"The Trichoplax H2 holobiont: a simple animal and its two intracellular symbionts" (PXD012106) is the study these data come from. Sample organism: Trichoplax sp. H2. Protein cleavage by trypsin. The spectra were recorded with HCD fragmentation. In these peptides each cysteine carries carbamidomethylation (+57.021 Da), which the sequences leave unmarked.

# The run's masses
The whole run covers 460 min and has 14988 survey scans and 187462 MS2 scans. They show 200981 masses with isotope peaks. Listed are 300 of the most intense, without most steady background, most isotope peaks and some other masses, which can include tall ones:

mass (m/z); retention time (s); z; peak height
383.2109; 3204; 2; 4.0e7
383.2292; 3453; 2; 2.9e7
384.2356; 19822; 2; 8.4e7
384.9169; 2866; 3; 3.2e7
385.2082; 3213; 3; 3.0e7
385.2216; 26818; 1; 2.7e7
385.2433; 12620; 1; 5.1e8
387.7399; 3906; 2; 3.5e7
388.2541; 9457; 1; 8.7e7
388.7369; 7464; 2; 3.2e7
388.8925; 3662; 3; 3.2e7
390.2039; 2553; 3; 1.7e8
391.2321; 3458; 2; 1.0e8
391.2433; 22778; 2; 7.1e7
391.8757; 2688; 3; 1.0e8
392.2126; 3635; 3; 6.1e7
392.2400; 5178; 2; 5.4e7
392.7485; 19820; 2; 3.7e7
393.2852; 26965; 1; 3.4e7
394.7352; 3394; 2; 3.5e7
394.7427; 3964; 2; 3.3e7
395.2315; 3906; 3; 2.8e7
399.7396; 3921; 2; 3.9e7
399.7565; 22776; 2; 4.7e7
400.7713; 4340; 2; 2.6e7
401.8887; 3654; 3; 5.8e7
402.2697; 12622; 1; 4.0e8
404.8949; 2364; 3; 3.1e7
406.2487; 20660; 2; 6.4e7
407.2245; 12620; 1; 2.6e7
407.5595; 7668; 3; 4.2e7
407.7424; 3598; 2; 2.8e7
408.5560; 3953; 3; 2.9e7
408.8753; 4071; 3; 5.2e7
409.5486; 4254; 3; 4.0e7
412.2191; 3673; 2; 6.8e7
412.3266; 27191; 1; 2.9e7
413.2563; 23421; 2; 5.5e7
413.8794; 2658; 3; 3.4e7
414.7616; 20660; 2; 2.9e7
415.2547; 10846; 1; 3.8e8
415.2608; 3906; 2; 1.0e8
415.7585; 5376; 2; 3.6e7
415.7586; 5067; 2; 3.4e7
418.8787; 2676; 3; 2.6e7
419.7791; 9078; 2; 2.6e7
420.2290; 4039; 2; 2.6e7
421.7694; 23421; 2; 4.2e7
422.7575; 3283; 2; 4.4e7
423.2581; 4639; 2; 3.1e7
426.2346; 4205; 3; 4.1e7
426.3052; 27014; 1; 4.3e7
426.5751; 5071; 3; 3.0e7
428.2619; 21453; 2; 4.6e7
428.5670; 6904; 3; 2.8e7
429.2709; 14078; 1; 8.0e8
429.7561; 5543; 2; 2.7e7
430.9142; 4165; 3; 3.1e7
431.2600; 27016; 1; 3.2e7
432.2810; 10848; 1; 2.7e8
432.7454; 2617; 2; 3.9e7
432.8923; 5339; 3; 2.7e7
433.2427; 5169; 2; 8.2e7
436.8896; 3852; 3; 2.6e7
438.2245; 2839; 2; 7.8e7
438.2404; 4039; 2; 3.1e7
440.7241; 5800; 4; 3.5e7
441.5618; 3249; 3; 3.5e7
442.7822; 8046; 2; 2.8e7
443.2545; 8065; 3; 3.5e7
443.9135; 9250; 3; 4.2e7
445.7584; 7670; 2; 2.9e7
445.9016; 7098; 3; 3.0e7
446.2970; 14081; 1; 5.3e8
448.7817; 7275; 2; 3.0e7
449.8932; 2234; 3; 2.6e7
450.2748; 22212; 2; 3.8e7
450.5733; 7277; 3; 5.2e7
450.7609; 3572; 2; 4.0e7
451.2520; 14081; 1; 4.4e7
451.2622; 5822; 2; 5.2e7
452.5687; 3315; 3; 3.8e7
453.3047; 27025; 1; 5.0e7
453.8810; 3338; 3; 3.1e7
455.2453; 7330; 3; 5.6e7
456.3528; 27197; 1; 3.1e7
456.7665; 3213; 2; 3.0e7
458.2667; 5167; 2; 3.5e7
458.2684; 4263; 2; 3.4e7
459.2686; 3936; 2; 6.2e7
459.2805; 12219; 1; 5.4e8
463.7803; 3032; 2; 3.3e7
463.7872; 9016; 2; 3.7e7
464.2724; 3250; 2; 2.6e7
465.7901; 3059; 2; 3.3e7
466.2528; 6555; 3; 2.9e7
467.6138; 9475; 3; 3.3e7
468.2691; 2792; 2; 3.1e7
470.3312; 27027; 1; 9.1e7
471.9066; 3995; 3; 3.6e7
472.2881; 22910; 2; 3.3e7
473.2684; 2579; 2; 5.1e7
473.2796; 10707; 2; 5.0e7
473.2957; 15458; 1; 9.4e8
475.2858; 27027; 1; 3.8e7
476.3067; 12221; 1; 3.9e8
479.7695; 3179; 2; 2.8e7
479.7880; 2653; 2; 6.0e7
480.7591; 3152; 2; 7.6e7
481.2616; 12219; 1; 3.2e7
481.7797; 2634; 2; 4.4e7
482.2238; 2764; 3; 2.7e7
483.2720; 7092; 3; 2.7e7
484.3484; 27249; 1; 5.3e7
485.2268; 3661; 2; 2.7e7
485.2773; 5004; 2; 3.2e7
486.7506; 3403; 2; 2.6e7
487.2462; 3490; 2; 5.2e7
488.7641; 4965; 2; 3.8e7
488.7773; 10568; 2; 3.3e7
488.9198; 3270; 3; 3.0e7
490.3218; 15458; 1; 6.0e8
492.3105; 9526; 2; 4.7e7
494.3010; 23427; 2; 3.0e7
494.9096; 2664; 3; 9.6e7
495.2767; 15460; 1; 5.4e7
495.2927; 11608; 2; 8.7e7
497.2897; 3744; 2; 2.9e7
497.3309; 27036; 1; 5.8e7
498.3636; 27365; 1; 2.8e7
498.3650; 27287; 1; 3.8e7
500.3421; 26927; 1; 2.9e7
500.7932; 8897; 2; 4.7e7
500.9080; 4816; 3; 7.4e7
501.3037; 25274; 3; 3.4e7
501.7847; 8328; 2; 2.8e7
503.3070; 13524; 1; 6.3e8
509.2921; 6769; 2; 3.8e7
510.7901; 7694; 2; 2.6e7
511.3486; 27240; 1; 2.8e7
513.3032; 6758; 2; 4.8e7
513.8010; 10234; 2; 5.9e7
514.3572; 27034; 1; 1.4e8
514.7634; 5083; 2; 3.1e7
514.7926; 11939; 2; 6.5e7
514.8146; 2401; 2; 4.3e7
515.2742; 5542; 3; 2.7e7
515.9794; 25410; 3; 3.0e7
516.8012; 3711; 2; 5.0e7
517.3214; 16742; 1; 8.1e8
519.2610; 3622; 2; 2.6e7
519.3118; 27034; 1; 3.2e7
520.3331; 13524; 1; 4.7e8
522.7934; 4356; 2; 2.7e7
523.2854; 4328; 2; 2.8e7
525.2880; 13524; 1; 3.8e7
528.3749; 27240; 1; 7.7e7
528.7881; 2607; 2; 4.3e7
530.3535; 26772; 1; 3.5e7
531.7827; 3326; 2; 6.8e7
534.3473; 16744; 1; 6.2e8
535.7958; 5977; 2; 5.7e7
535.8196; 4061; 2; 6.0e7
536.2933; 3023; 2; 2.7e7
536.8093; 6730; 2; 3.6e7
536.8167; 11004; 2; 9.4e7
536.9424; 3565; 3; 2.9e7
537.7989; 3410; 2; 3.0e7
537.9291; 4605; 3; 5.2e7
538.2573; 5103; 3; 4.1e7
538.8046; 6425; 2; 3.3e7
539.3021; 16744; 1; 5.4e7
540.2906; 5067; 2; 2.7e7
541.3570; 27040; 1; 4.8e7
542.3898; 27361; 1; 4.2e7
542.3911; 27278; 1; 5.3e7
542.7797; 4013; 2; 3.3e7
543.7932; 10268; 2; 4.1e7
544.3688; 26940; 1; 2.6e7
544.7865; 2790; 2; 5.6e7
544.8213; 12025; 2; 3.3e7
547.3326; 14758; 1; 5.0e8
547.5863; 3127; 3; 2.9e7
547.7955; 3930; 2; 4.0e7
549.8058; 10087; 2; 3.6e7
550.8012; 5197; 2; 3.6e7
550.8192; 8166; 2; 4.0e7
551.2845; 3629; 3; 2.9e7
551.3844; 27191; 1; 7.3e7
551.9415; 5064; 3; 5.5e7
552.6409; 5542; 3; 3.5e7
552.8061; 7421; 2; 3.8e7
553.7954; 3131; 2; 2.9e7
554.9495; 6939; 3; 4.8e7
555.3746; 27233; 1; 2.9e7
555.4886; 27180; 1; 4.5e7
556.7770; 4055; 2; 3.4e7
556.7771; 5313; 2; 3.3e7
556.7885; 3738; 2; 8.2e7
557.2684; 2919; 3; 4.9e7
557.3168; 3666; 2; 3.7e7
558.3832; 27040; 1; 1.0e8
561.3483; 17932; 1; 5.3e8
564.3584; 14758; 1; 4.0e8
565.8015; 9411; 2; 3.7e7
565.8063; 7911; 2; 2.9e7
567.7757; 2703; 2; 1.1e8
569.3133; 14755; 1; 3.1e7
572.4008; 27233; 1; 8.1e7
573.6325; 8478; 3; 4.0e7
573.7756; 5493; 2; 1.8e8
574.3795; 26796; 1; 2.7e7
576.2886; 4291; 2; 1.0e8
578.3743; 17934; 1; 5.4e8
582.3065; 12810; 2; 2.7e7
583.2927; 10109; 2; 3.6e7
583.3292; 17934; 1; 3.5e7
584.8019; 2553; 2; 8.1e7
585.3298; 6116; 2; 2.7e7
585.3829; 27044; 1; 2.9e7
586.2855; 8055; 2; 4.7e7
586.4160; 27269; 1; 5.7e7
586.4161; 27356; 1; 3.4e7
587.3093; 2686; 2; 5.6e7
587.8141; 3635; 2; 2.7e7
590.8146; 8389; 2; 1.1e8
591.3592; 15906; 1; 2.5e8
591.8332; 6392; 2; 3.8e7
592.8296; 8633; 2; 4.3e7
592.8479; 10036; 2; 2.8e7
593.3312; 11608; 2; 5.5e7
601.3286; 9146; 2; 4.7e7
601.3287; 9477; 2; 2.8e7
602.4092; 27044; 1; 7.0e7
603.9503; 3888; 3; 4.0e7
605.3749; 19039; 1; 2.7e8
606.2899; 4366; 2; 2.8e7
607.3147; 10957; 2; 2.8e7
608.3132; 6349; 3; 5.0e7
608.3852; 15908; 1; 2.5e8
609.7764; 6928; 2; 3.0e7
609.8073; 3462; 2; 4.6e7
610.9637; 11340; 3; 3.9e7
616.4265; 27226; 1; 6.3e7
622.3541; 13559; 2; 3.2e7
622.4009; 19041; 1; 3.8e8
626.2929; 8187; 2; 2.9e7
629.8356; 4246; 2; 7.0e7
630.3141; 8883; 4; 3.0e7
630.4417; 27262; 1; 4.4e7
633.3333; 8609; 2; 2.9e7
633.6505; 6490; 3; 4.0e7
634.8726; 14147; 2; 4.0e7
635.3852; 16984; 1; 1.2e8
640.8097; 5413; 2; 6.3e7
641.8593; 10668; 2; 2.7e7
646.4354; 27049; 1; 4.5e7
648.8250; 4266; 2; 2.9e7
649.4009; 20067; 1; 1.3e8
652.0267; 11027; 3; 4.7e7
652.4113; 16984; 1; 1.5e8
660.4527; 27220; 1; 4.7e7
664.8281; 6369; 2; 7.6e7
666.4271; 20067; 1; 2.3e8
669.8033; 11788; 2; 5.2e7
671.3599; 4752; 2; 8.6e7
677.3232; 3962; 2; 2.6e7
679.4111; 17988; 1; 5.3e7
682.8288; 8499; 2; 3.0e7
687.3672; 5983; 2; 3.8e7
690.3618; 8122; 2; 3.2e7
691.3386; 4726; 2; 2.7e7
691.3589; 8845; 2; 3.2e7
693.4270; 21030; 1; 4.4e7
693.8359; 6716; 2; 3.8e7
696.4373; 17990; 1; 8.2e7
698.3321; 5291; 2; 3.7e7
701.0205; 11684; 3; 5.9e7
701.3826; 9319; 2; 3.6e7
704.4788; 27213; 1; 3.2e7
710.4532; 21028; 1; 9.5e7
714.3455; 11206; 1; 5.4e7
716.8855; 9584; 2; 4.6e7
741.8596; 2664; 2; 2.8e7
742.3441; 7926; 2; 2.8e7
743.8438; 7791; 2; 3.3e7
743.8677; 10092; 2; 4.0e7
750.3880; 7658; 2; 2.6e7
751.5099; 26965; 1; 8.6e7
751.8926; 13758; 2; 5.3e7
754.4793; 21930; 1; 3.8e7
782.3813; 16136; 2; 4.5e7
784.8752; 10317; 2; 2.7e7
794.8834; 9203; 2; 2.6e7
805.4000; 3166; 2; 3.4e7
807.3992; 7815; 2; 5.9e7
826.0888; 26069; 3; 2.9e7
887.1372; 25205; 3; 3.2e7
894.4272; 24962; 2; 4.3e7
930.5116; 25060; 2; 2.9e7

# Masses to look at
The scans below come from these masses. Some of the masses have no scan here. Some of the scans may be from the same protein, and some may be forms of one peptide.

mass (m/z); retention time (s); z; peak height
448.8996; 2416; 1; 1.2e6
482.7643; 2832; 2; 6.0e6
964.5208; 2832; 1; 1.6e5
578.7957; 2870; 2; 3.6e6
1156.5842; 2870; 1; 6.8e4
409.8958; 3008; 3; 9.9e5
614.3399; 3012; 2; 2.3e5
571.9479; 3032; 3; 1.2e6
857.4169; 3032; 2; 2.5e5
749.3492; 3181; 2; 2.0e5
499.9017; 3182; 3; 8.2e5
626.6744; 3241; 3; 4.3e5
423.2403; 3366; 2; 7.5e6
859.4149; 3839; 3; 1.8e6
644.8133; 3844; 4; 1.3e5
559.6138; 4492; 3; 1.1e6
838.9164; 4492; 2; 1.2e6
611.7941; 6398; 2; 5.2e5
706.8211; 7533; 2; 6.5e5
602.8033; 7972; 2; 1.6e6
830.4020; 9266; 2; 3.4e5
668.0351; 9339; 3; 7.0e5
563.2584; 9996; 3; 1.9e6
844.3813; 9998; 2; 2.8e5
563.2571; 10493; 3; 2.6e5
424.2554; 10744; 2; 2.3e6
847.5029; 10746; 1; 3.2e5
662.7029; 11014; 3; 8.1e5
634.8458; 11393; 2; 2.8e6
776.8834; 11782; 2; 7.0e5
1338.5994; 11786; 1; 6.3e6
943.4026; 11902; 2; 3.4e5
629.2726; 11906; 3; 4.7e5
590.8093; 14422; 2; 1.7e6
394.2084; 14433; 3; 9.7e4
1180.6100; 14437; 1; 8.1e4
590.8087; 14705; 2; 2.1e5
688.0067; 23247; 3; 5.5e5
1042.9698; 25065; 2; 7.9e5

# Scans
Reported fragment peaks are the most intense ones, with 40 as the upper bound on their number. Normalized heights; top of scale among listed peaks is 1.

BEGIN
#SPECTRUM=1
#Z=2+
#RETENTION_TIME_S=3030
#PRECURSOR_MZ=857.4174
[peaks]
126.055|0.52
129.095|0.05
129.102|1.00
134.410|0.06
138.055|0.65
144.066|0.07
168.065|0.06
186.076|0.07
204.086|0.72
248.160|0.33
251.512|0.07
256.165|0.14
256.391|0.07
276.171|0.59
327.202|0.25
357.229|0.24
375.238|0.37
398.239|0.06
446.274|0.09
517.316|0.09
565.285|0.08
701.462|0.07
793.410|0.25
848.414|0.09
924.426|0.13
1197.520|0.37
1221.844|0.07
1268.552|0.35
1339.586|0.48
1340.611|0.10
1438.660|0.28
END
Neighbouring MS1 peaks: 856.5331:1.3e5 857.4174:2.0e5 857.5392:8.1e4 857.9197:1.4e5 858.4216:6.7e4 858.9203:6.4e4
Top candidate: FKVAAGSESGSQSTETK
Probability correct: 90%
Competing matches: n/a
Assigned peaks: 248.160 [y2], 565.285 [y5], 924.426 [y9], 1197.520 [y12], 1268.552 [y13], 1339.586 [y14], 1438.660 [y15], 276.171 [b2], 375.238 [b3], 446.274 [b4], 517.316 [b5], 129.102 [y1-H2O], 357.229 [b3-H2O], 848.414 [p-H2O 2+]

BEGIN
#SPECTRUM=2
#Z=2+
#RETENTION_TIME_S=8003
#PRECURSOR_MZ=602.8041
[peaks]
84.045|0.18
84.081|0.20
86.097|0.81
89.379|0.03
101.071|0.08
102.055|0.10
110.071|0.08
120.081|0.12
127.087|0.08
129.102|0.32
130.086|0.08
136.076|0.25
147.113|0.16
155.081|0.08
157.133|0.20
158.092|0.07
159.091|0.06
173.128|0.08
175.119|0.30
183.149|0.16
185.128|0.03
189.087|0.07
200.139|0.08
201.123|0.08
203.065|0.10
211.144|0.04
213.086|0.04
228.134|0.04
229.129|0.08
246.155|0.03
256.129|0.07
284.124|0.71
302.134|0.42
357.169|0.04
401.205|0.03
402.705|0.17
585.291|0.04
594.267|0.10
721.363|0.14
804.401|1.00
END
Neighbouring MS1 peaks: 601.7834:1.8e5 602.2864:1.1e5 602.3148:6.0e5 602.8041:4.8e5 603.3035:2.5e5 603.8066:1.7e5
Top candidate: DSVVPITTGCR
Probability correct: 99%
Competing matches: n/a
Assigned peaks: 175.119 [y1], 594.267 [y5], 804.401 [y7], 402.705 [y7 2+], 203.065 [b2], 302.134 [b3], 401.205 [b4], 158.092 [y1-NH3], 284.124 [b3-H2O], 183.149 [int. PI-CO], 211.144 [int. PI], 86.097 [Imm-L/I]

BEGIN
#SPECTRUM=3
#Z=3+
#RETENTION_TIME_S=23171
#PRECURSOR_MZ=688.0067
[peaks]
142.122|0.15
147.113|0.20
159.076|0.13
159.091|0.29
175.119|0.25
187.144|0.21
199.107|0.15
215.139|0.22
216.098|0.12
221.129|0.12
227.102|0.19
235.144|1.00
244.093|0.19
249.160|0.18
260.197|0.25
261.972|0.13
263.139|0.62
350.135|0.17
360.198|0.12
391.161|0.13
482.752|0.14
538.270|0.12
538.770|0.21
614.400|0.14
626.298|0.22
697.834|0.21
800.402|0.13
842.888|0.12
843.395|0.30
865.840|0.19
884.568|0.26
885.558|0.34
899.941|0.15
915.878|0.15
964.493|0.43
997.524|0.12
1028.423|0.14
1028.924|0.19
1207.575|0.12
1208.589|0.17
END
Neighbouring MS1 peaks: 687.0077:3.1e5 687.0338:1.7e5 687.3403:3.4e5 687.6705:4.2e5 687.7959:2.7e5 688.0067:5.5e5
Top candidate: YGEITECVIMHDPITKR
Probability correct: 90%
Competing matches: n/a
Assigned peaks: 175.119 [y1], 614.400 [y5], 997.524 [y8], 800.402 [y13 2+], 350.135 [b3]

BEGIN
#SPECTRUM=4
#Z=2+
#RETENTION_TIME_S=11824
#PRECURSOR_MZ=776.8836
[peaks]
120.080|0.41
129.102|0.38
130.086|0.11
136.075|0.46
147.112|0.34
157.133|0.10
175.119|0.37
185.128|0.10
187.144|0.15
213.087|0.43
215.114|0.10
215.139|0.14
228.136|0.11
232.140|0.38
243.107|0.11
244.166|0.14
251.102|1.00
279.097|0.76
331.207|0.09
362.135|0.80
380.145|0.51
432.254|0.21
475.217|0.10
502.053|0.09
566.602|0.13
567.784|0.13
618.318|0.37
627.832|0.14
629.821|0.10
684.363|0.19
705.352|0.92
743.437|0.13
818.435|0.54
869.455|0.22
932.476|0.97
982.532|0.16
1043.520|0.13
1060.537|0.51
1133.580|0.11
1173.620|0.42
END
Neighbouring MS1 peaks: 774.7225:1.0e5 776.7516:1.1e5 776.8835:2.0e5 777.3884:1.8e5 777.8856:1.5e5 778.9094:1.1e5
Top candidate: DYTLQNLSGETVGR
Probability correct: 99%
Competing matches: n/a
Assigned peaks: 175.119 [y1], 232.140 [y2], 331.207 [y3], 432.254 [y4], 618.318 [y6], 705.352 [y7], 818.435 [y8], 932.476 [y9], 1060.537 [y10], 1173.620 [y11], 279.097 [b2], 380.145 [b3], 215.114 [y2-NH3], 362.135 [b3-H2O], 475.217 [b4-H2O], 251.102 [a2], 187.144 [int. TL-CO], 215.139 [int. TL], 228.136 [int. NL], 243.107 [int. QN], 136.075 [Imm-Y]

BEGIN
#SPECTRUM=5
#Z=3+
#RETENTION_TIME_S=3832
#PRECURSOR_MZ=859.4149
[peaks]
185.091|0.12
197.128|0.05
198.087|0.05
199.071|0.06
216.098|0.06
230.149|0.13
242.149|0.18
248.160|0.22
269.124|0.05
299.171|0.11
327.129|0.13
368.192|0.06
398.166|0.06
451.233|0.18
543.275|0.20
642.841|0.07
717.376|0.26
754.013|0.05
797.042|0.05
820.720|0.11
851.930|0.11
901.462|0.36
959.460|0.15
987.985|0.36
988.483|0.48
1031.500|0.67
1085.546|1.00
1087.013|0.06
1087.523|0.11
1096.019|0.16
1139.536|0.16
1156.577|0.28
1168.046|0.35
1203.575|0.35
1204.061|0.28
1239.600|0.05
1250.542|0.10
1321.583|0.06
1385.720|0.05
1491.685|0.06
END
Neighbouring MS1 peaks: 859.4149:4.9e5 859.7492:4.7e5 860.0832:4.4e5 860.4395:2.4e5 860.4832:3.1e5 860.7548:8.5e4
Top candidate: VAAGSESGSQSTETKAPSPSPATAETK
Probability correct: 99%
Competing matches: n/a
Assigned peaks: 248.160 [y2], 717.376 [y7], 901.462 [y9], 451.233 [y9 2+], 988.483 [y10], 1085.546 [y11], 543.275 [y11 2+], 1156.577 [y12], 642.841 [y13 2+], 1385.720 [y14], 851.930 [y17 2+], 959.460 [y19 2+], 987.985 [y20 2+], 1031.500 [y21 2+], 1096.019 [y22 2+], 1139.536 [y23 2+], 1168.046 [y24 2+], 1203.575 [y25 2+], 242.149 [b3], 299.171 [b4], 1491.685 [b16], 230.149 [y2-H2O], 1087.013 [y22-H2O 2+], 368.192 [b5-H2O], 185.091 [int. PS], 198.087 [int. SQ-H2O], 216.098 [int. SQ], 1087.523 [y22-H2O 2+ 13C]

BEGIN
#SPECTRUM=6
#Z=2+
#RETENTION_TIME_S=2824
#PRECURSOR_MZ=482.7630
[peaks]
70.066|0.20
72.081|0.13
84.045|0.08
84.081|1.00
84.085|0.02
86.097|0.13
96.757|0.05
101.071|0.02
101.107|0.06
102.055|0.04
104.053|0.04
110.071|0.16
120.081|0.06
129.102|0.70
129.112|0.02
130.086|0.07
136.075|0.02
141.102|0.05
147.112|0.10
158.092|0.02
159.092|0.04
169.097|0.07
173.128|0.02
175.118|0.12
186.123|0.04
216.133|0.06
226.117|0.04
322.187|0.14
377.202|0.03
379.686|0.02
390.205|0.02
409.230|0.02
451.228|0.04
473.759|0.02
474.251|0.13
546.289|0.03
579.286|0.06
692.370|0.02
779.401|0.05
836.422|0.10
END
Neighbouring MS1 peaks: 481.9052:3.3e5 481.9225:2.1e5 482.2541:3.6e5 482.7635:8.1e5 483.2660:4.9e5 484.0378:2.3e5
Top candidate: KGSIQEFR
Probability correct: 99%
Competing matches: n/a
Assigned peaks: 175.118 [y1], 322.187 [y2], 451.228 [y3], 579.286 [y4], 692.370 [y5], 779.401 [y6], 390.205 [y6 2+], 836.422 [y7], 186.123 [b2], 158.092 [y1-NH3], 169.097 [b2-NH3], 101.107 [a1], 473.759 [p-H2O 2+], 474.251 [p-NH3 2+], 84.045 [Imm-E-H2O], 84.081 [Imm-K-NH3], 86.097 [Imm-L/I], 101.071 [Imm-Q], 102.055 [Imm-E], 120.081 [Imm-F], 129.112 [Imm-R]

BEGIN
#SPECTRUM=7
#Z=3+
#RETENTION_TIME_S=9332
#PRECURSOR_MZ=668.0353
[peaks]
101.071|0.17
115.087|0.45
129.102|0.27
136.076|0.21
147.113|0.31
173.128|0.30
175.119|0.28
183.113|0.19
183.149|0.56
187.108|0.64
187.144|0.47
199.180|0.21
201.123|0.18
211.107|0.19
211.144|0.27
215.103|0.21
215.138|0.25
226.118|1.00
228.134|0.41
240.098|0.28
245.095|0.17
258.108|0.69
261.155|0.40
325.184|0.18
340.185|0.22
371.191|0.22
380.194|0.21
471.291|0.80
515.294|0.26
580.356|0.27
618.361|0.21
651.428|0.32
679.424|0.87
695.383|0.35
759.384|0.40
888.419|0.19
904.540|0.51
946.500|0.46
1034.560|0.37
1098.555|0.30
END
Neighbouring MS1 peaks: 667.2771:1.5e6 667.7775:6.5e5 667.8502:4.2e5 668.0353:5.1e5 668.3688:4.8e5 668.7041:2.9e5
Top candidate: RPIAAAVPQPIEPM(ox)PSGVR
Probability correct: 90%
Competing matches: n/a
Assigned peaks: 175.119 [y1], 515.294 [y5], 759.384 [y7], 380.194 [y7 2+], 888.419 [y8], 1098.555 [y10], 580.356 [b6], 679.424 [b7], 904.540 [b9], 695.383 [y7-CH4SO], 371.191 [y7-H2O 2+], 1034.560 [y10-CH4SO], 651.428 [a7], 325.184 [int. VPQ], 340.185 [int. PIE], 101.071 [Imm-Q]

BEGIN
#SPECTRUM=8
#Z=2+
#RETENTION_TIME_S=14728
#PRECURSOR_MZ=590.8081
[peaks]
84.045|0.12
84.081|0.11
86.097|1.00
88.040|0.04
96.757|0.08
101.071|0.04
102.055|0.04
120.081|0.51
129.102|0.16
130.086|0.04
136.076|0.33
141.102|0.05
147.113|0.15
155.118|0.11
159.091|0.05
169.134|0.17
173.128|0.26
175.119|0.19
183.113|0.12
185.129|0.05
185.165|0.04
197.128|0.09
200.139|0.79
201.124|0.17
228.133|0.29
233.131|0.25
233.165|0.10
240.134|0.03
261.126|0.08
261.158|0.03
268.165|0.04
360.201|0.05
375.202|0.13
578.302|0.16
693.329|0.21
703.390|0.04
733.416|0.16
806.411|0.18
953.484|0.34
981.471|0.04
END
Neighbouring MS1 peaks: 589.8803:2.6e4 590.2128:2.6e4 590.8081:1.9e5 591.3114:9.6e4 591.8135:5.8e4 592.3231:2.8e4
Top candidate: NIFLDFAGQR
Probability correct: 99%
Competing matches: n/a
Assigned peaks: 175.119 [y1], 360.201 [y3], 578.302 [y5], 693.329 [y6], 806.411 [y7], 953.484 [y8], 228.133 [b2], 375.202 [b3], 200.139 [a2], 233.165 [int. IF-CO], 261.158 [int. IF], 84.045 [Imm-Q-NH3], 86.097 [Imm-L/I], 88.040 [Imm-D], 101.071 [Imm-Q], 120.081 [Imm-F]

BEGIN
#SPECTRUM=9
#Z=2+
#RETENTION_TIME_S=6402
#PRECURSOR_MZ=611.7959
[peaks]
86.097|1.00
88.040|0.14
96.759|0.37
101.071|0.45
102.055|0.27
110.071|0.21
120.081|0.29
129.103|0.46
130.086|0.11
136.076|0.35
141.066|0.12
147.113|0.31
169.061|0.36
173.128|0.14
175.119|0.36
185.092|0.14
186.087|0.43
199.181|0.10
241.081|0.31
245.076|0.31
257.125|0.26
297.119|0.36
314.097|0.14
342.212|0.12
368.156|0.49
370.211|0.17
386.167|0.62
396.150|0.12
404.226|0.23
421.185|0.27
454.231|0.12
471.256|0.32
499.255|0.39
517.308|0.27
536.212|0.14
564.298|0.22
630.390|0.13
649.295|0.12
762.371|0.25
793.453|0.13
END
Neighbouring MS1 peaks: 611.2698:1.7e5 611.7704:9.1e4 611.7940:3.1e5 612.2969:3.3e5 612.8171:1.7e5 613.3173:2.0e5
Top candidate: GQQFIIDNCK
Probability correct: 95%
Competing matches: n/a
Assigned peaks: 147.113 [y1], 421.185 [y3], 536.212 [y4], 649.295 [y5], 186.087 [b2], 129.103 [y1-H2O], 130.086 [y1-NH3], 169.061 [b2-NH3], 297.119 [b3-NH3], 86.097 [Imm-L/I], 88.040 [Imm-D], 101.071 [Imm-Q], 120.081 [Imm-F]

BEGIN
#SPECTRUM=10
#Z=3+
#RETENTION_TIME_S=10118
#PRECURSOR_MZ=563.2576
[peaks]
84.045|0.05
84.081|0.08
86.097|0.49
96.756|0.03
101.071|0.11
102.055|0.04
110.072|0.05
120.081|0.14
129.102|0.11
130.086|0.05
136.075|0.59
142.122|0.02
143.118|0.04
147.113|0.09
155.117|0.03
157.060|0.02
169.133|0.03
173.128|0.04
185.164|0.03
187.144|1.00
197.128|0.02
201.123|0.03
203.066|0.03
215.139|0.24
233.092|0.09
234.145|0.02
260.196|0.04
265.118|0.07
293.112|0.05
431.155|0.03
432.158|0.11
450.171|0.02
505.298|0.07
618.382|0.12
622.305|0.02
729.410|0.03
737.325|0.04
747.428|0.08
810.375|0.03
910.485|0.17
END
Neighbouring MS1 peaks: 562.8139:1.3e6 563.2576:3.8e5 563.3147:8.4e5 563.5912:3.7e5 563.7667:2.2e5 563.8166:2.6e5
Top candidate: GFAHIDFYDSEATSK
Probability correct: 90%
Competing matches: n/a
Assigned peaks: 147.113 [y1], 234.145 [y2], 622.305 [y6], 737.325 [y7], 129.102 [y1-H2O], 130.086 [y1-NH3], 84.045 [Imm-E-H2O], 84.081 [Imm-K-NH3], 86.097 [Imm-L/I], 102.055 [Imm-E], 110.072 [Imm-H], 120.081 [Imm-F], 136.075 [Imm-Y]
Likely co-fragmented peptide: TLYELGSTLK (2+), giving 215.139 [b2], 260.196 [y2], 505.298 [y5], 618.382 [y6], 747.428 [y7], 910.485 [y8]

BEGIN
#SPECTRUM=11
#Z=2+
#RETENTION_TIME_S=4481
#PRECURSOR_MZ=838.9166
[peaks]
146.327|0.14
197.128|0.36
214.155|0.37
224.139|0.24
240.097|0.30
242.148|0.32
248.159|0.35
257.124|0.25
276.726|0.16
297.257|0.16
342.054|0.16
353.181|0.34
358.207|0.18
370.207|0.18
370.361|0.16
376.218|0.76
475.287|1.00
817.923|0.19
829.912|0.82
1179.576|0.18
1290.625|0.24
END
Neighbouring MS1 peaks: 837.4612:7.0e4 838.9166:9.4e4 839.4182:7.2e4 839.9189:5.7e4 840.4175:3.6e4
Top candidate: QLQQETNCTVVQTK
Probability correct: 90%
Competing matches: n/a
Assigned peaks: 248.159 [y2], 376.218 [y3], 475.287 [y4], 242.148 [b2], 370.207 [b3], 358.207 [y3-H2O], 224.139 [b2-H2O], 353.181 [b3-NH3], 214.155 [a2], 829.912 [p-H2O 2+], 257.124 [int. QQ]

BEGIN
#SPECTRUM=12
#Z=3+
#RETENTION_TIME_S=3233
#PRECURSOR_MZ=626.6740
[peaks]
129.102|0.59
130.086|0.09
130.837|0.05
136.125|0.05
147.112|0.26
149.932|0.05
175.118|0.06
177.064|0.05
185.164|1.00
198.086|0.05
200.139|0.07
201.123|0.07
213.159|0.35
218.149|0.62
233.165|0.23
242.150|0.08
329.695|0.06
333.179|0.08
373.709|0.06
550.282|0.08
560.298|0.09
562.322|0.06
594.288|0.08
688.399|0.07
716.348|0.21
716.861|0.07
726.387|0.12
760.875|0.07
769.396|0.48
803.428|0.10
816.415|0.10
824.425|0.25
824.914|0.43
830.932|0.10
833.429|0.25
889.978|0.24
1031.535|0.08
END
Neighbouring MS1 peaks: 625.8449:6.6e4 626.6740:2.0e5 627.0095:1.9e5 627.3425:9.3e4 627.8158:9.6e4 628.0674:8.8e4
Top candidate: VLQSGPHKLDDKNIDAK
Probability correct: 99%
Competing matches: n/a
Assigned peaks: 147.112 [y1], 218.149 [y2], 333.179 [y3], 560.298 [y5], 688.399 [y6], 803.428 [y7], 1031.535 [y9], 769.396 [y14 2+], 833.429 [y15 2+], 889.978 [y16 2+], 213.159 [b2], 830.932 [b15 2+], 129.102 [y1-H2O], 130.086 [y1-NH3], 200.139 [y2-H2O], 201.123 [y2-NH3], 760.875 [y14-NH3 2+], 824.425 [y15-H2O 2+], 824.914 [y15-NH3 2+], 185.164 [a2], 242.150 [int. LQ]

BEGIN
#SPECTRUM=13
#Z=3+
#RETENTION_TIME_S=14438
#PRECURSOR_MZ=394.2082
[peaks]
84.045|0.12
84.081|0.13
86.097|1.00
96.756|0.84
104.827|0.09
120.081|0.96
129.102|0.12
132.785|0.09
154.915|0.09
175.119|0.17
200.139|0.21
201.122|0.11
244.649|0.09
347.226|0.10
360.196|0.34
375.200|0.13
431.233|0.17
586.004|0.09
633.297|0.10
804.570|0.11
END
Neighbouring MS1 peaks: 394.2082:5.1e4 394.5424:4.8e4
The same neutral mass as scan 8, at another charge, but 5 min earlier. The peaks in common include that scan's b3, y1 and y3.
Top candidate: NIFLDFAGQR
Probability correct: 90%
Competing matches: n/a
Assigned peaks: 175.119 [y1], 360.196 [y3], 431.233 [y4], 375.200 [b3], 200.139 [a2], 84.045 [Imm-Q-NH3], 86.097 [Imm-L/I], 120.081 [Imm-F]

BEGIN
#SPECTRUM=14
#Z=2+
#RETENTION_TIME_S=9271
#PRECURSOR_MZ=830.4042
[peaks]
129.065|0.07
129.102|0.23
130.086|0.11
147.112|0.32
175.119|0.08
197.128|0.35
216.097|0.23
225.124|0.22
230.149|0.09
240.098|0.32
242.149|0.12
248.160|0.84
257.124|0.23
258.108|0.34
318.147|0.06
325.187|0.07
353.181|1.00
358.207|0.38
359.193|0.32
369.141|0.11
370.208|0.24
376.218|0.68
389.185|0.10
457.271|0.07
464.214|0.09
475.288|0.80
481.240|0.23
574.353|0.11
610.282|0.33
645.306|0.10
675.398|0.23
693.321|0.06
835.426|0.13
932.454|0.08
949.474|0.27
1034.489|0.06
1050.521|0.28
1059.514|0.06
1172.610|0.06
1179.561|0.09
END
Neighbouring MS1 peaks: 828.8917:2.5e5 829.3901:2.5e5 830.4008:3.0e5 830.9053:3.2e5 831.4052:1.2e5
Against scan 11, this peptide measures about 17.02 Da lighter. Shared peaks include scan 11's y2, y3 and y4. Shifted by that mass: that scan's b2 to 225.124, b3 to 353.181.
Top candidate: (pyro)-QLQQETNCTVVQTK
Probability correct: 99%
Competing matches: n/a
Assigned peaks: 147.112 [y1], 248.160 [y2], 376.218 [y3], 475.288 [y4], 574.353 [y5], 675.398 [y6], 835.426 [y7], 949.474 [y8], 1050.521 [y9], 1179.561 [y10], 225.124 [b2], 353.181 [b3], 481.240 [b4], 610.282 [b5], 129.102 [y1-H2O], 130.086 [y1-NH3], 230.149 [y2-H2O], 358.207 [y3-H2O], 359.193 [y3-NH3], 457.271 [y4-H2O], 932.454 [y8-NH3], 645.306 [y11-H2O 2+], 464.214 [b4-NH3], 693.321 [b6-H2O], 197.128 [a2], 325.187 [a3], 216.097 [int. TN], 240.098 [int. QE-H2O], 242.149 [int. LQ], 257.124 [int. QQ], 258.108 [int. QE], 370.208 [int. LQQ]

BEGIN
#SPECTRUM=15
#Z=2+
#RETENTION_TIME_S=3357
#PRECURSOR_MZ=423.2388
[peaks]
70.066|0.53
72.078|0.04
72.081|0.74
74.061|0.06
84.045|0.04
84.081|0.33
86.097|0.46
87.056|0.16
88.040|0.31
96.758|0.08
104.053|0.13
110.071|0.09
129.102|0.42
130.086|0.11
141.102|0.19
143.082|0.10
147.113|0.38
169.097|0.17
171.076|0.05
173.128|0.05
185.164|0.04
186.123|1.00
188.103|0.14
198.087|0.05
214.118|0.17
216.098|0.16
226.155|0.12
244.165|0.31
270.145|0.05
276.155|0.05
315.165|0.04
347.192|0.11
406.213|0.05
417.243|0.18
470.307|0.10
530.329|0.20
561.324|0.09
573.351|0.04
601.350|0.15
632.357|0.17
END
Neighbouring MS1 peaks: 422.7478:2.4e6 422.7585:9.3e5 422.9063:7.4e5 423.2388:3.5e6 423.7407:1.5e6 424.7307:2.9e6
Top candidate: NVATLAEK
Probability correct: 80%
Competing matches: anything else - 20%
Assigned peaks: 147.113 [y1], 276.155 [y2], 347.192 [y3], 561.324 [y5], 632.357 [y6], 214.118 [b2], 129.102 [y1-H2O], 130.086 [y1-NH3], 87.056 [a1], 186.123 [a2], 72.081 [Imm-V], 74.061 [Imm-T], 84.045 [Imm-E-H2O], 84.081 [Imm-K-NH3], 86.097 [Imm-L/I]

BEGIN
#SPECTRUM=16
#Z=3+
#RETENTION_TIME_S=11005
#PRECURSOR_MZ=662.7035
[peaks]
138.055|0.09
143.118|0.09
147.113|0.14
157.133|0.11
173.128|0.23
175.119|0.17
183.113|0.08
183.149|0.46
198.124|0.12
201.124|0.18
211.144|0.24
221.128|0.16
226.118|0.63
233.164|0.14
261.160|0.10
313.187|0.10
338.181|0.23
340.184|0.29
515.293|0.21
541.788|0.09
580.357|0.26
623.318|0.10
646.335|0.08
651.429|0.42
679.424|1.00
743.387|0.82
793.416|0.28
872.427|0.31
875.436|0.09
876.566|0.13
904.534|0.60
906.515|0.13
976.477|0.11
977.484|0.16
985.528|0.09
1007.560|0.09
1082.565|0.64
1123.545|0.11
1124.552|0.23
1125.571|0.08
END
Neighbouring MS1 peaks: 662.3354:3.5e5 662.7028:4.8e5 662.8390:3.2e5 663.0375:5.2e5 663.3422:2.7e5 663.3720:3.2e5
Against scan 7, this peptide measures about 16.00 Da lighter. Shared peaks include that scan's b6, b7, b9, y1 and y5. Moved by the same mass: scan 7's y7 to 743.387, y8 to 872.427, y10 to 1082.565.
Top candidate: RPIAAAVPQPIEPMPSGVR
Probability correct: 99%
Competing matches: n/a
Assigned peaks: 175.119 [y1], 515.293 [y5], 646.335 [y6], 743.387 [y7], 872.427 [y8], 1082.565 [y10], 541.788 [y10 2+], 580.357 [b6], 679.424 [b7], 904.534 [b9], 651.429 [a7], 183.149 [int. PI-CO], 198.124 [int. PQ-CO], 211.144 [int. PI], 226.118 [int. PQ], 313.187 [int. AAAV], 340.184 [int. PIE]

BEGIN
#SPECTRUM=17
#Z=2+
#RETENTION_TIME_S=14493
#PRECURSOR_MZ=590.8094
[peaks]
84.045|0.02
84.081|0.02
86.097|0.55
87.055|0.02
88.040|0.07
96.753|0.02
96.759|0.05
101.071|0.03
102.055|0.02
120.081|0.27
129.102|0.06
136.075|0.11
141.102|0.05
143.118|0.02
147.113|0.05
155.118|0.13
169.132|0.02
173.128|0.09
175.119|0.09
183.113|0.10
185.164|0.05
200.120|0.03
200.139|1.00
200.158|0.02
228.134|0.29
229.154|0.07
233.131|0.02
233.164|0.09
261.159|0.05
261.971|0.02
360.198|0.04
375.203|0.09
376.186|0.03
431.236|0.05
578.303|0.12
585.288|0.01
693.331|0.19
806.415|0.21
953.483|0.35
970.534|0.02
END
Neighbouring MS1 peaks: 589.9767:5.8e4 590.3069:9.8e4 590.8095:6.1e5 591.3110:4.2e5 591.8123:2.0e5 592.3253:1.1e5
The same neutral mass as scan 13, in a different charge state. The peaks in common include scan 13's b3, y1, y3 and y4.
Top candidate: NIFLDFAGQR
Probability correct: 99%
Competing matches: n/a
Assigned peaks: 175.119 [y1], 360.198 [y3], 431.236 [y4], 578.303 [y5], 693.331 [y6], 806.415 [y7], 953.483 [y8], 228.134 [b2], 375.203 [b3], 87.055 [a1], 200.139 [a2], 233.164 [int. IF-CO], 261.159 [int. IF], 376.186 [int. FLD], 84.045 [Imm-Q-NH3], 86.097 [Imm-L/I], 88.040 [Imm-D], 101.071 [Imm-Q], 120.081 [Imm-F]

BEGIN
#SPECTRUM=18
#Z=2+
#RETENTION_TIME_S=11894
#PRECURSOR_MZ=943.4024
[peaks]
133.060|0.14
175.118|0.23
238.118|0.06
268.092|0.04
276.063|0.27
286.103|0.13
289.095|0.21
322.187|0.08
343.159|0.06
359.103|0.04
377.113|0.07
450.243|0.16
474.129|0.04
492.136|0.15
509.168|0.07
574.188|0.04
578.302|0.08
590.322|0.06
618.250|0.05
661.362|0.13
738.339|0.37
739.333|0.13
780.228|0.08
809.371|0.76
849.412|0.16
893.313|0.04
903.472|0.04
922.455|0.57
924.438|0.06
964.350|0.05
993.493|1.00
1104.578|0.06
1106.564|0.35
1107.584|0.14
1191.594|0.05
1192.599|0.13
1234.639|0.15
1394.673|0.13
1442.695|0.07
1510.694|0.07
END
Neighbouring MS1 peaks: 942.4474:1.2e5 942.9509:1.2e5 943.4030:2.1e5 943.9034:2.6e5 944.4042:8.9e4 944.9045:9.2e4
Top candidate: DCTDCQIALACQQFR
Probability correct: 99%
Competing matches: n/a
Assigned peaks: 175.118 [y1], 322.187 [y2], 450.243 [y3], 578.302 [y4], 738.339 [y5], 809.371 [y6], 922.455 [y7], 993.493 [y8], 1106.564 [y9], 1234.639 [y10], 1394.673 [y11], 276.063 [b2], 377.113 [b3], 492.136 [b4], 780.228 [b6], 893.313 [b7], 964.350 [b8], 359.103 [b3-H2O], 474.129 [b4-H2O], 289.095 [int. CQ]

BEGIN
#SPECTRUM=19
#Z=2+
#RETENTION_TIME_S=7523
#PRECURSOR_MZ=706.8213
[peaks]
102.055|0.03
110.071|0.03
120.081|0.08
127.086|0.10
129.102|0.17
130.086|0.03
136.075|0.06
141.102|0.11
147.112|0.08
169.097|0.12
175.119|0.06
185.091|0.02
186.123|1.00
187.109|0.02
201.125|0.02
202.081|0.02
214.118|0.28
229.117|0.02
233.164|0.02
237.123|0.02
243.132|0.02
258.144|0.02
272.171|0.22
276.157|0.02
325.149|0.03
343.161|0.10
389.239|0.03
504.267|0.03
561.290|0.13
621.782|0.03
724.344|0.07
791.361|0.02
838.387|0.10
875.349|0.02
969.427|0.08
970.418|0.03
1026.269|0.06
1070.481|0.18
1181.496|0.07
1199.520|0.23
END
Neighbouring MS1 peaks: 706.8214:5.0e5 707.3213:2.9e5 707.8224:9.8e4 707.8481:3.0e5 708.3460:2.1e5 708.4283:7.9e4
Top candidate: NVETMNYGDIEK
Probability correct: 99%
Competing matches: n/a
Assigned peaks: 147.112 [y1], 276.157 [y2], 389.239 [y3], 504.267 [y4], 561.290 [y5], 724.344 [y6], 838.387 [y7], 969.427 [y8], 1070.481 [y9], 1199.520 [y10], 214.118 [b2], 343.161 [b3], 129.102 [y1-H2O], 130.086 [y1-NH3], 258.144 [y2-H2O], 1181.496 [y10-H2O], 325.149 [b3-H2O], 186.123 [a2], 201.125 [int. VE-CO], 229.117 [int. VE], 243.132 [int. IE], 102.055 [Imm-E], 136.075 [Imm-Y]

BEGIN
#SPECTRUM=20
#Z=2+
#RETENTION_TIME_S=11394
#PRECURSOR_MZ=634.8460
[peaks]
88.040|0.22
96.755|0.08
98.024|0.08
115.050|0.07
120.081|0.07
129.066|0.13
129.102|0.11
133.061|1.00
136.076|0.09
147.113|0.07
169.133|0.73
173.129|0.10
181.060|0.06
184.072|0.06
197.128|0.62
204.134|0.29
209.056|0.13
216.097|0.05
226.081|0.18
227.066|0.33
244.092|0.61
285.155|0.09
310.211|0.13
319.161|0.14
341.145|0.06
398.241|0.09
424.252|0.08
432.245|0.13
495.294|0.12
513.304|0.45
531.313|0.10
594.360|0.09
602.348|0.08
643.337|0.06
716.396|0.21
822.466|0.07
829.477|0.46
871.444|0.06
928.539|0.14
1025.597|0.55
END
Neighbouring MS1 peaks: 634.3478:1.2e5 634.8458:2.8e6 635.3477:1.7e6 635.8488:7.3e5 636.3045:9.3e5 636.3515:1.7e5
Top candidate: DQPVINAVIDGK
Probability correct: 99%
Competing matches: n/a
Assigned peaks: 147.113 [y1], 204.134 [y2], 319.161 [y3], 432.245 [y4], 531.313 [y5], 602.348 [y6], 716.396 [y7], 829.477 [y8], 928.539 [y9], 1025.597 [y10], 513.304 [y10 2+], 244.092 [b2], 341.145 [b3], 129.102 [y1-H2O], 226.081 [b2-H2O], 227.066 [b2-NH3], 88.040 [a1], 216.097 [a2], 169.133 [int. PV-CO], 197.128 [int. PV], 285.155 [int. NAV], 310.211 [int. PVI], 398.241 [int. VINA], 424.252 [int. PVIN], 495.294 [int. PVINA], 594.360 [int. PVINAV]

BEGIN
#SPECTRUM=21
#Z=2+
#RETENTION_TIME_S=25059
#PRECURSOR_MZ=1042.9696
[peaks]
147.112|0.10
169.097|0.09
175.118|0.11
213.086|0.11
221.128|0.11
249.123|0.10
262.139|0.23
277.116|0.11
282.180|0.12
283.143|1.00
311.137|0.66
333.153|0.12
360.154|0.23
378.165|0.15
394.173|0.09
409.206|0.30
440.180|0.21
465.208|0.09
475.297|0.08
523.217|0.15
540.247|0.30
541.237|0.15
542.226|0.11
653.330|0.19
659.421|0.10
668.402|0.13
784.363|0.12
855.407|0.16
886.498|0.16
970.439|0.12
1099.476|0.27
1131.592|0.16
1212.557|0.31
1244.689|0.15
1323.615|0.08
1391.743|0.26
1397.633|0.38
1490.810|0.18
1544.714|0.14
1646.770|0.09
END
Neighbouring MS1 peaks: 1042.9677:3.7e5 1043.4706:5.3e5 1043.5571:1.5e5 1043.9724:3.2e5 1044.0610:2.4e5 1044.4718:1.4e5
Top candidate: YFETFGQIEDAMLMFDK
Probability correct: 99%
Competing matches: n/a
Assigned peaks: 147.112 [y1], 262.139 [y2], 409.206 [y3], 540.247 [y4], 653.330 [y5], 784.363 [y6], 855.407 [y7], 970.439 [y8], 1099.476 [y9], 1212.557 [y10], 1397.633 [y12], 1544.714 [y13], 311.137 [b2], 440.180 [b3], 523.217 [b4-H2O], 283.143 [a2], 221.128 [int. TF-CO], 249.123 [int. TF], 277.116 [int. FE], 333.153 [int. FGQ], 360.154 [int. FET-H2O], 378.165 [int. FET]

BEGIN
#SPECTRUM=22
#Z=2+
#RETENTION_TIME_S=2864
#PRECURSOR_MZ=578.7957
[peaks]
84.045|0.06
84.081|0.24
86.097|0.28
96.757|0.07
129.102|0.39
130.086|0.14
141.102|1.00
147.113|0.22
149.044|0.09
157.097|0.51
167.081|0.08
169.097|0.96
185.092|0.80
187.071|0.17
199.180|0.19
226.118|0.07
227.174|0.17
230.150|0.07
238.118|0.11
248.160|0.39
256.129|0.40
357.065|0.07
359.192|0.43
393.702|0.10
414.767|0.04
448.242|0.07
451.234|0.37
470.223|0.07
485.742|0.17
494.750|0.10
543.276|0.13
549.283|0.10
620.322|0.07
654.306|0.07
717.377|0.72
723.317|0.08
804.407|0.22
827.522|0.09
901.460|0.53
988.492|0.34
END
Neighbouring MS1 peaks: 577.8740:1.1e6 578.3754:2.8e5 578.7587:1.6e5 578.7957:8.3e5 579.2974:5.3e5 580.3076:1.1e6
Against scan 5, the neutral mass is about 1419.65 Da lighter. Recurring here: scan 5's y2, y7, y9, y9 2+, y10 and y11 2+.
Top candidate: APSPSPATAETK
Probability correct: 99%
Competing matches: n/a
Assigned peaks: 147.113 [y1], 248.160 [y2], 448.242 [y4], 549.283 [y5], 620.322 [y6], 717.377 [y7], 359.192 [y7 2+], 804.407 [y8], 901.460 [y9], 451.234 [y9 2+], 988.492 [y10], 494.750 [y10 2+], 543.276 [y11 2+], 169.097 [b2], 256.129 [b3], 129.102 [y1-H2O], 130.086 [y1-NH3], 230.150 [y2-H2O], 393.702 [y8-H2O 2+], 485.742 [y10-H2O 2+], 238.118 [b3-H2O], 141.102 [a2], 157.097 [int. PS-CO], 167.081 [int. PS-H2O], 185.092 [int. PS], 470.223 [int. PATAE], 84.045 [Imm-E-H2O], 84.081 [Imm-K-NH3]

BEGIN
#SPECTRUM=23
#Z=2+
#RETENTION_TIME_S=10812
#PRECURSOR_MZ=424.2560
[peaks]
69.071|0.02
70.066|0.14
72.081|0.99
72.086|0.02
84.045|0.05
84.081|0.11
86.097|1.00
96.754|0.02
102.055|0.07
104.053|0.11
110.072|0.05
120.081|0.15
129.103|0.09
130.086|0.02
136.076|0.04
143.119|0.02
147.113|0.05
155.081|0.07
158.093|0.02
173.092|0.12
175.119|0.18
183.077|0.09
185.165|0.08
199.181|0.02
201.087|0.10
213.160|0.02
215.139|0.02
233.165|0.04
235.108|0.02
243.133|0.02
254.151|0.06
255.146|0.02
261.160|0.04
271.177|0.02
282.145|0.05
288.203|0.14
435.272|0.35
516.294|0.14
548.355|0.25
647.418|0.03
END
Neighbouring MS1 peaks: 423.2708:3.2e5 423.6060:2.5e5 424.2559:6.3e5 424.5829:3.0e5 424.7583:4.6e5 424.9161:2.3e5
Top candidate: EAVLFLR
Probability correct: 99%
Competing matches: n/a
Assigned peaks: 175.119 [y1], 288.203 [y2], 435.272 [y3], 548.355 [y4], 647.418 [y5], 201.087 [b2], 158.093 [y1-NH3], 271.177 [y2-NH3], 183.077 [b2-H2O], 282.145 [b3-H2O], 102.055 [a1], 173.092 [a2], 185.165 [int. VL-CO], 213.160 [int. VL], 233.165 [int. LF-CO], 261.160 [int. LF], 72.081 [Imm-V], 84.045 [Imm-E-H2O], 86.097 [Imm-L/I], 120.081 [Imm-F]

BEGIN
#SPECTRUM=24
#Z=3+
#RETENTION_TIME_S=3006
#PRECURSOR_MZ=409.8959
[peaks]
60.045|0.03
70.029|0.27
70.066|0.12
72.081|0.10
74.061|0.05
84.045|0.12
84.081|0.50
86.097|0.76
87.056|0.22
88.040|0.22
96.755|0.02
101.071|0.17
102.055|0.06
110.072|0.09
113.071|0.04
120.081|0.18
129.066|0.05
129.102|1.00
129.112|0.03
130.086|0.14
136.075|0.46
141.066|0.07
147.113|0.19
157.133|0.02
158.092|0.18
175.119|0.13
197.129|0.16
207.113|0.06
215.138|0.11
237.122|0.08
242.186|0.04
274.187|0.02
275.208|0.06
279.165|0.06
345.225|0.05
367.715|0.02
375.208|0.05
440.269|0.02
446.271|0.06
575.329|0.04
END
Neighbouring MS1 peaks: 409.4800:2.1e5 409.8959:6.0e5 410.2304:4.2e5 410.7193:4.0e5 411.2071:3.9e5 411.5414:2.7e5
Top candidate: NAYKESFLKK
Probability correct: 90%
Competing matches: n/a
Assigned peaks: 147.113 [y1], 74.061 [y1 2+], 275.208 [y2], 440.269 [y7 2+], 129.102 [y1-H2O], 130.086 [y1-NH3], 367.715 [y6-NH3 2+], 87.056 [a1], 158.092 [a2], 60.045 [Imm-S], 84.045 [Imm-E-H2O], 84.081 [Imm-K-NH3], 86.097 [Imm-L/I], 102.055 [Imm-E], 120.081 [Imm-F], 136.075 [Imm-Y]

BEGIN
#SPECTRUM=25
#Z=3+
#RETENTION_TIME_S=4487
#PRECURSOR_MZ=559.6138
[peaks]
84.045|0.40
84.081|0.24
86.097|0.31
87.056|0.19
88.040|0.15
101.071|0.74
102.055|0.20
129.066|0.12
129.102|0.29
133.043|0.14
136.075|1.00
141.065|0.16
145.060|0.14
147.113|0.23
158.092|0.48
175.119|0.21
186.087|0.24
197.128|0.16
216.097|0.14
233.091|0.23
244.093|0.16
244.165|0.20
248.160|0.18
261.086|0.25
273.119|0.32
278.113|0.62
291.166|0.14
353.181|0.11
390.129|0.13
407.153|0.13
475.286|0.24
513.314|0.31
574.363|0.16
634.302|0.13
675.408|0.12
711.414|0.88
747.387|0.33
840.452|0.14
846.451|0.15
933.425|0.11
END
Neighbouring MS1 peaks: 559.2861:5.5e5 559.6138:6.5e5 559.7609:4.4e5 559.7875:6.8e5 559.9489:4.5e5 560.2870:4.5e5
Relative to scan 14, this peptide measures about 17.03 Da heavier. Recurring here: that scan's y1, y2, y4 and y6.
Top candidate: QLQQETNCTVVQTK
Probability correct: 90%
Competing matches: n/a
Assigned peaks: 147.113 [y1], 248.160 [y2], 475.286 [y4], 675.408 [y6], 129.102 [y1-H2O], 353.181 [b3-NH3], 101.071 [a1], 84.045 [Imm-E-H2O], 84.081 [Imm-K-NH3], 86.097 [Imm-L/I], 87.056 [Imm-N], 102.055 [Imm-E], 133.043 [Imm-C(cam)]
Likely co-fragmented peptide: YNEPTPIQR (2+), giving 175.119 [y1], 278.113 [b2], 407.153 [b3], 513.314 [y4], 711.414 [y6], 840.452 [y7]

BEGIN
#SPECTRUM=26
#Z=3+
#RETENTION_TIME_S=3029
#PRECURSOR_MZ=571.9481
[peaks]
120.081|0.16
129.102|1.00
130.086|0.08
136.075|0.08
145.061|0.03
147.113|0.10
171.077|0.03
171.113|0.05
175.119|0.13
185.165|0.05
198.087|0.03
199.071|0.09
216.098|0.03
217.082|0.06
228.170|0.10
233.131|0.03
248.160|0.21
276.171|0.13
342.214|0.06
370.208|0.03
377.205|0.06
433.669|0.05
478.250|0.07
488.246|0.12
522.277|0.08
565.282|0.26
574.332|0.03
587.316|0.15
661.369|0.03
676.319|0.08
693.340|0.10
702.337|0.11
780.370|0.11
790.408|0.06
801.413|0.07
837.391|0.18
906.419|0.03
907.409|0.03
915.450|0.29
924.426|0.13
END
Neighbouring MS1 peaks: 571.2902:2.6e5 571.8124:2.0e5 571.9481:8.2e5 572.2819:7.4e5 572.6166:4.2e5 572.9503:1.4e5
Same neutral mass as scan 1, in a different charge state and at about the same time. The peaks in common include that scan's b2, y2, y5 and y9.
Top candidate: FKVAAGSESGSQSTETK
Probability correct: 99%
Competing matches: n/a
Assigned peaks: 147.113 [y1], 248.160 [y2], 377.205 [y3], 478.250 [y4], 565.282 [y5], 693.340 [y6], 780.370 [y7], 837.391 [y8], 924.426 [y9], 276.171 [b2], 574.332 [b6], 661.369 [b7], 790.408 [b8], 129.102 [y1-H2O], 130.086 [y1-NH3], 676.319 [y6-NH3], 906.419 [y9-H2O], 145.061 [int. GS], 171.113 [int. VA], 198.087 [int. SQ-H2O], 199.071 [int. SE-H2O], 216.098 [int. SQ], 217.082 [int. SE], 228.170 [int. KV], 120.081 [Imm-F]

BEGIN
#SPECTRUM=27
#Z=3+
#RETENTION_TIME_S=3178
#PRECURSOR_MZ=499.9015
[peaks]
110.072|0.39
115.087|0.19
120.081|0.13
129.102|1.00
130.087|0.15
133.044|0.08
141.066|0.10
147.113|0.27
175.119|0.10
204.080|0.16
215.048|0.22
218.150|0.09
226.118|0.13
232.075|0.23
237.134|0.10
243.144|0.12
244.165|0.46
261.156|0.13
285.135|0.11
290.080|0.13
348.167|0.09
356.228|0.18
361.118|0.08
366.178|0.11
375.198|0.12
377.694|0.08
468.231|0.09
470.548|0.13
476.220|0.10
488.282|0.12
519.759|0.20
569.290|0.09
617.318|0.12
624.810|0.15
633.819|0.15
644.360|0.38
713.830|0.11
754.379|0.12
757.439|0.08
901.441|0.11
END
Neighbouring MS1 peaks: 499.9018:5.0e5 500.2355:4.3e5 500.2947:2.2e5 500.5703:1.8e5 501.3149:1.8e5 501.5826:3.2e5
Top candidate: ACEVHFHEINNK
Probability correct: 99%
Competing matches: n/a
Assigned peaks: 147.113 [y1], 261.156 [y2], 375.198 [y3], 488.282 [y4], 617.318 [y5], 754.379 [y6], 377.694 [y6 2+], 901.441 [y7], 519.759 [y8 2+], 569.290 [y9 2+], 633.819 [y10 2+], 713.830 [y11 2+], 476.220 [y11 3+], 232.075 [b2], 361.118 [b3], 129.102 [y1-H2O], 130.087 [y1-NH3], 624.810 [y10-H2O 2+], 204.080 [a2], 237.134 [int. VH], 285.135 [int. HF], 290.080 [int. CE], 348.167 [int. EVH-H2O], 366.178 [int. EVH], 110.072 [Imm-H], 120.081 [Imm-F], 133.044 [Imm-C(cam)]
Likely co-fragmented peptide: GGKLPLASEK (2+), giving 243.144 [b3], 356.228 [b4], 644.360 [y6], 757.439 [y7]

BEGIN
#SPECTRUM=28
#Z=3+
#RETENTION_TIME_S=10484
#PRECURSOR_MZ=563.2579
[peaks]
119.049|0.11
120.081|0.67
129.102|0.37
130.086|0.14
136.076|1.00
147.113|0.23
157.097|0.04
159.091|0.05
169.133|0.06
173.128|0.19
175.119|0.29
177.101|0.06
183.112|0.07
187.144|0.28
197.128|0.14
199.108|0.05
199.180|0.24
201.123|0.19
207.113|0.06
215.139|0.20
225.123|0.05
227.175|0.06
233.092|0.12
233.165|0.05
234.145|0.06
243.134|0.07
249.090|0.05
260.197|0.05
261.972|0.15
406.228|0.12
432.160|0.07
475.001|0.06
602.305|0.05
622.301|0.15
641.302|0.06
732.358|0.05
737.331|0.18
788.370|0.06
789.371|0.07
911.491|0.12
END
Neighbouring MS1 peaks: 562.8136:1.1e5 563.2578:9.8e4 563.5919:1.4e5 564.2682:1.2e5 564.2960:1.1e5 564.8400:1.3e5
Same precursor as scan 10, but 6 min later. Shared peaks include that scan's y1, y2, y6 and y7.
Top candidate: GFAHIDFYDSEATSK
Probability correct: 99%
Competing matches: n/a
Assigned peaks: 147.113 [y1], 234.145 [y2], 406.228 [y4], 622.301 [y6], 737.331 [y7], 641.302 [b6], 788.370 [b7], 129.102 [y1-H2O], 130.086 [y1-NH3], 177.101 [a2], 120.081 [Imm-F], 136.076 [Imm-Y]

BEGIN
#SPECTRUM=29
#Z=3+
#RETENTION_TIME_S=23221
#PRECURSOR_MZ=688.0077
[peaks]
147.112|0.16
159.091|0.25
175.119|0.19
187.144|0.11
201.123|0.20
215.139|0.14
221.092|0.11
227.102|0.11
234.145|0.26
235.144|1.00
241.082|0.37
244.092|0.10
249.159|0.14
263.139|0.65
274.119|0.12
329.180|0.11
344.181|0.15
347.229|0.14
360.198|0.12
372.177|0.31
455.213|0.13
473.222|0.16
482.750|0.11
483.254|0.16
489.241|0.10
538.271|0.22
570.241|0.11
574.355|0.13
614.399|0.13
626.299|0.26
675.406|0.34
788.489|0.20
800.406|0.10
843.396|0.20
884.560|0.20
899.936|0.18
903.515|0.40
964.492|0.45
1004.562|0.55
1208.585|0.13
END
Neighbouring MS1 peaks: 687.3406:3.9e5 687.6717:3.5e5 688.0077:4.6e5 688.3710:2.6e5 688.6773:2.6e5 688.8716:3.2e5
The same precursor as scan 3. Shared peaks include scan 3's y1, y5 and y13 2+.
Top candidate: YGEITECVIMHDPITKR
Probability correct: 90%
Competing matches: n/a
Assigned peaks: 175.119 [y1], 614.399 [y5], 800.406 [y13 2+], 221.092 [b2]

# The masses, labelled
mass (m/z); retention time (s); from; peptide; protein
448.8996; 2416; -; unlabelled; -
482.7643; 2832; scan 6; KGSIQEFR; RRM domain-containing protein (B3RZY1)
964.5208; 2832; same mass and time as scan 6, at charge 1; KGSIQEFR; RRM domain-containing protein (B3RZY1)
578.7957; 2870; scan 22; APSPSPATAETK; Dihydrolipoyllysine-residue succinyltransferase component of 2-oxoglutarate dehydrogenase complex, mitochondrial (B3SAI2)
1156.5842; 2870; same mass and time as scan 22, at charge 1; APSPSPATAETK; Dihydrolipoyllysine-residue succinyltransferase component of 2-oxoglutarate dehydrogenase complex, mitochondrial (B3SAI2)
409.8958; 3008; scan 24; NAYKESFLKK; Dihydrolipoyllysine-residue succinyltransferase component of 2-oxoglutarate dehydrogenase complex, mitochondrial (B3SAI2)
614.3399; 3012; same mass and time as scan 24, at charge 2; NAYKESFLKK; Dihydrolipoyllysine-residue succinyltransferase component of 2-oxoglutarate dehydrogenase complex, mitochondrial (B3SAI2)
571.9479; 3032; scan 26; FKVAAGSESGSQSTETK; Dihydrolipoyllysine-residue succinyltransferase component of 2-oxoglutarate dehydrogenase complex, mitochondrial (B3SAI2)
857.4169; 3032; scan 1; FKVAAGSESGSQSTETK; Dihydrolipoyllysine-residue succinyltransferase component of 2-oxoglutarate dehydrogenase complex, mitochondrial (B3SAI2)
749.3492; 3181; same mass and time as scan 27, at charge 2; ACEVHFHEINNK; RRM domain-containing protein (B3S4I1)
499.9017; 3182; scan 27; ACEVHFHEINNK; RRM domain-containing protein (B3S4I1)
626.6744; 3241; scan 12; VLQSGPHKLDDKNIDAK; RRM domain-containing protein (B3S4I1)
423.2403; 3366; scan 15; NVATLAEK (uncertain); Dihydrolipoyllysine-residue succinyltransferase component of 2-oxoglutarate dehydrogenase complex, mitochondrial (B3SAI2), if the peptide is right
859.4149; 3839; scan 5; VAAGSESGSQSTETKAPSPSPATAETK; Dihydrolipoyllysine-residue succinyltransferase component of 2-oxoglutarate dehydrogenase complex, mitochondrial (B3SAI2)
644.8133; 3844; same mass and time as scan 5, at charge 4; VAAGSESGSQSTETKAPSPSPATAETK; Dihydrolipoyllysine-residue succinyltransferase component of 2-oxoglutarate dehydrogenase complex, mitochondrial (B3SAI2)
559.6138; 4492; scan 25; QLQQETNCTVVQTK; Protein XRP2 (B3RKH3)
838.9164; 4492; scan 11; QLQQETNCTVVQTK; Protein XRP2 (B3RKH3)
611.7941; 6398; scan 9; GQQFIIDNCK; Protein XRP2 (B3RKH3)
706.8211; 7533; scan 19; NVETMNYGDIEK; Dihydrolipoyllysine-residue succinyltransferase component of 2-oxoglutarate dehydrogenase complex, mitochondrial (B3SAI2)
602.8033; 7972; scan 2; DSVVPITTGCR; Protein XRP2 (B3RKH3)
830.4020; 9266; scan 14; (pyro)-QLQQETNCTVVQTK; Protein XRP2 (B3RKH3)
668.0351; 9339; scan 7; RPIAAAVPQPIEPM(ox)PSGVR; Dihydrolipoyllysine-residue succinyltransferase component of 2-oxoglutarate dehydrogenase complex, mitochondrial (B3SAI2)
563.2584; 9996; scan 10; GFAHIDFYDSEATSK; RRM domain-containing protein (B3RZY1)
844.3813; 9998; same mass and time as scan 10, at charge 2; GFAHIDFYDSEATSK; RRM domain-containing protein (B3RZY1)
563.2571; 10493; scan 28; GFAHIDFYDSEATSK; RRM domain-containing protein (B3RZY1)
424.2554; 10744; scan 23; EAVLFLR; Dihydrolipoyllysine-residue succinyltransferase component of 2-oxoglutarate dehydrogenase complex, mitochondrial (B3SAI2)
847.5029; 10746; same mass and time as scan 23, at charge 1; EAVLFLR; Dihydrolipoyllysine-residue succinyltransferase component of 2-oxoglutarate dehydrogenase complex, mitochondrial (B3SAI2)
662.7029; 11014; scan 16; RPIAAAVPQPIEPMPSGVR; Dihydrolipoyllysine-residue succinyltransferase component of 2-oxoglutarate dehydrogenase complex, mitochondrial (B3SAI2)
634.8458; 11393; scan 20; DQPVINAVIDGK; Dihydrolipoyllysine-residue succinyltransferase component of 2-oxoglutarate dehydrogenase complex, mitochondrial (B3SAI2)
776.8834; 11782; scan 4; DYTLQNLSGETVGR; Protein XRP2 (B3RKH3)
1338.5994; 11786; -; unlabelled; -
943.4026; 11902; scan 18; DCTDCQIALACQQFR; Protein XRP2 (B3RKH3)
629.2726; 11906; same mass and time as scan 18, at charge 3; DCTDCQIALACQQFR; Protein XRP2 (B3RKH3)
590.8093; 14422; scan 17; NIFLDFAGQR; RRM domain-containing protein (B3RZY1)
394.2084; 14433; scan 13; NIFLDFAGQR; RRM domain-containing protein (B3RZY1)
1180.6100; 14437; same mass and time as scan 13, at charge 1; NIFLDFAGQR; RRM domain-containing protein (B3RZY1)
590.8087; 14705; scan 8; NIFLDFAGQR; RRM domain-containing protein (B3RZY1)
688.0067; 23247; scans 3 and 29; YGEITECVIMHDPITKR; RRM domain-containing protein (B3S4I1)
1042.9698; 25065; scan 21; YFETFGQIEDAMLMFDK; RRM domain-containing protein (B3S4I1)

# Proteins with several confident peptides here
- Scans 1, 5, 7, 16, 19, 20, 22, 23, 24 and 26: 8 peptides of Dihydrolipoyllysine-residue succinyltransferase component of 2-oxoglutarate dehydrogenase complex, mitochondrial (TRIADDRAFT_61268, B3SAI2, Trichoplax adhaerens). These scans cover residues 80-108, 151-169, 213-222, 243-254, 281-292 and 378-384 of its 405 residues. Scan 15 may belong here too.
- Scans 2, 4, 9, 11, 14, 18 and 25: 5 peptides of Protein XRP2 (TRIADDRAFT_18240, B3RKH3, Trichoplax adhaerens). These scans cover residues 34-47, 54-63, 99-113, 213-223 and 251-264 of its 345 residues.
- Scans 3, 12, 21, 27 and 29: 4 peptides of RRM domain-containing protein (TRIADDRAFT_28865, B3S4I1, Trichoplax adhaerens). These scans cover residues 27-43, 61-77, 112-128 and 150-161 of its 210 residues.
- Scans 6, 8, 10, 13, 17 and 28: 3 peptides of RRM domain-containing protein (TRIADDRAFT_57615, B3RZY1, Trichoplax adhaerens). These scans cover residues 479-493, 507-516 and 561-568 of its 575 residues.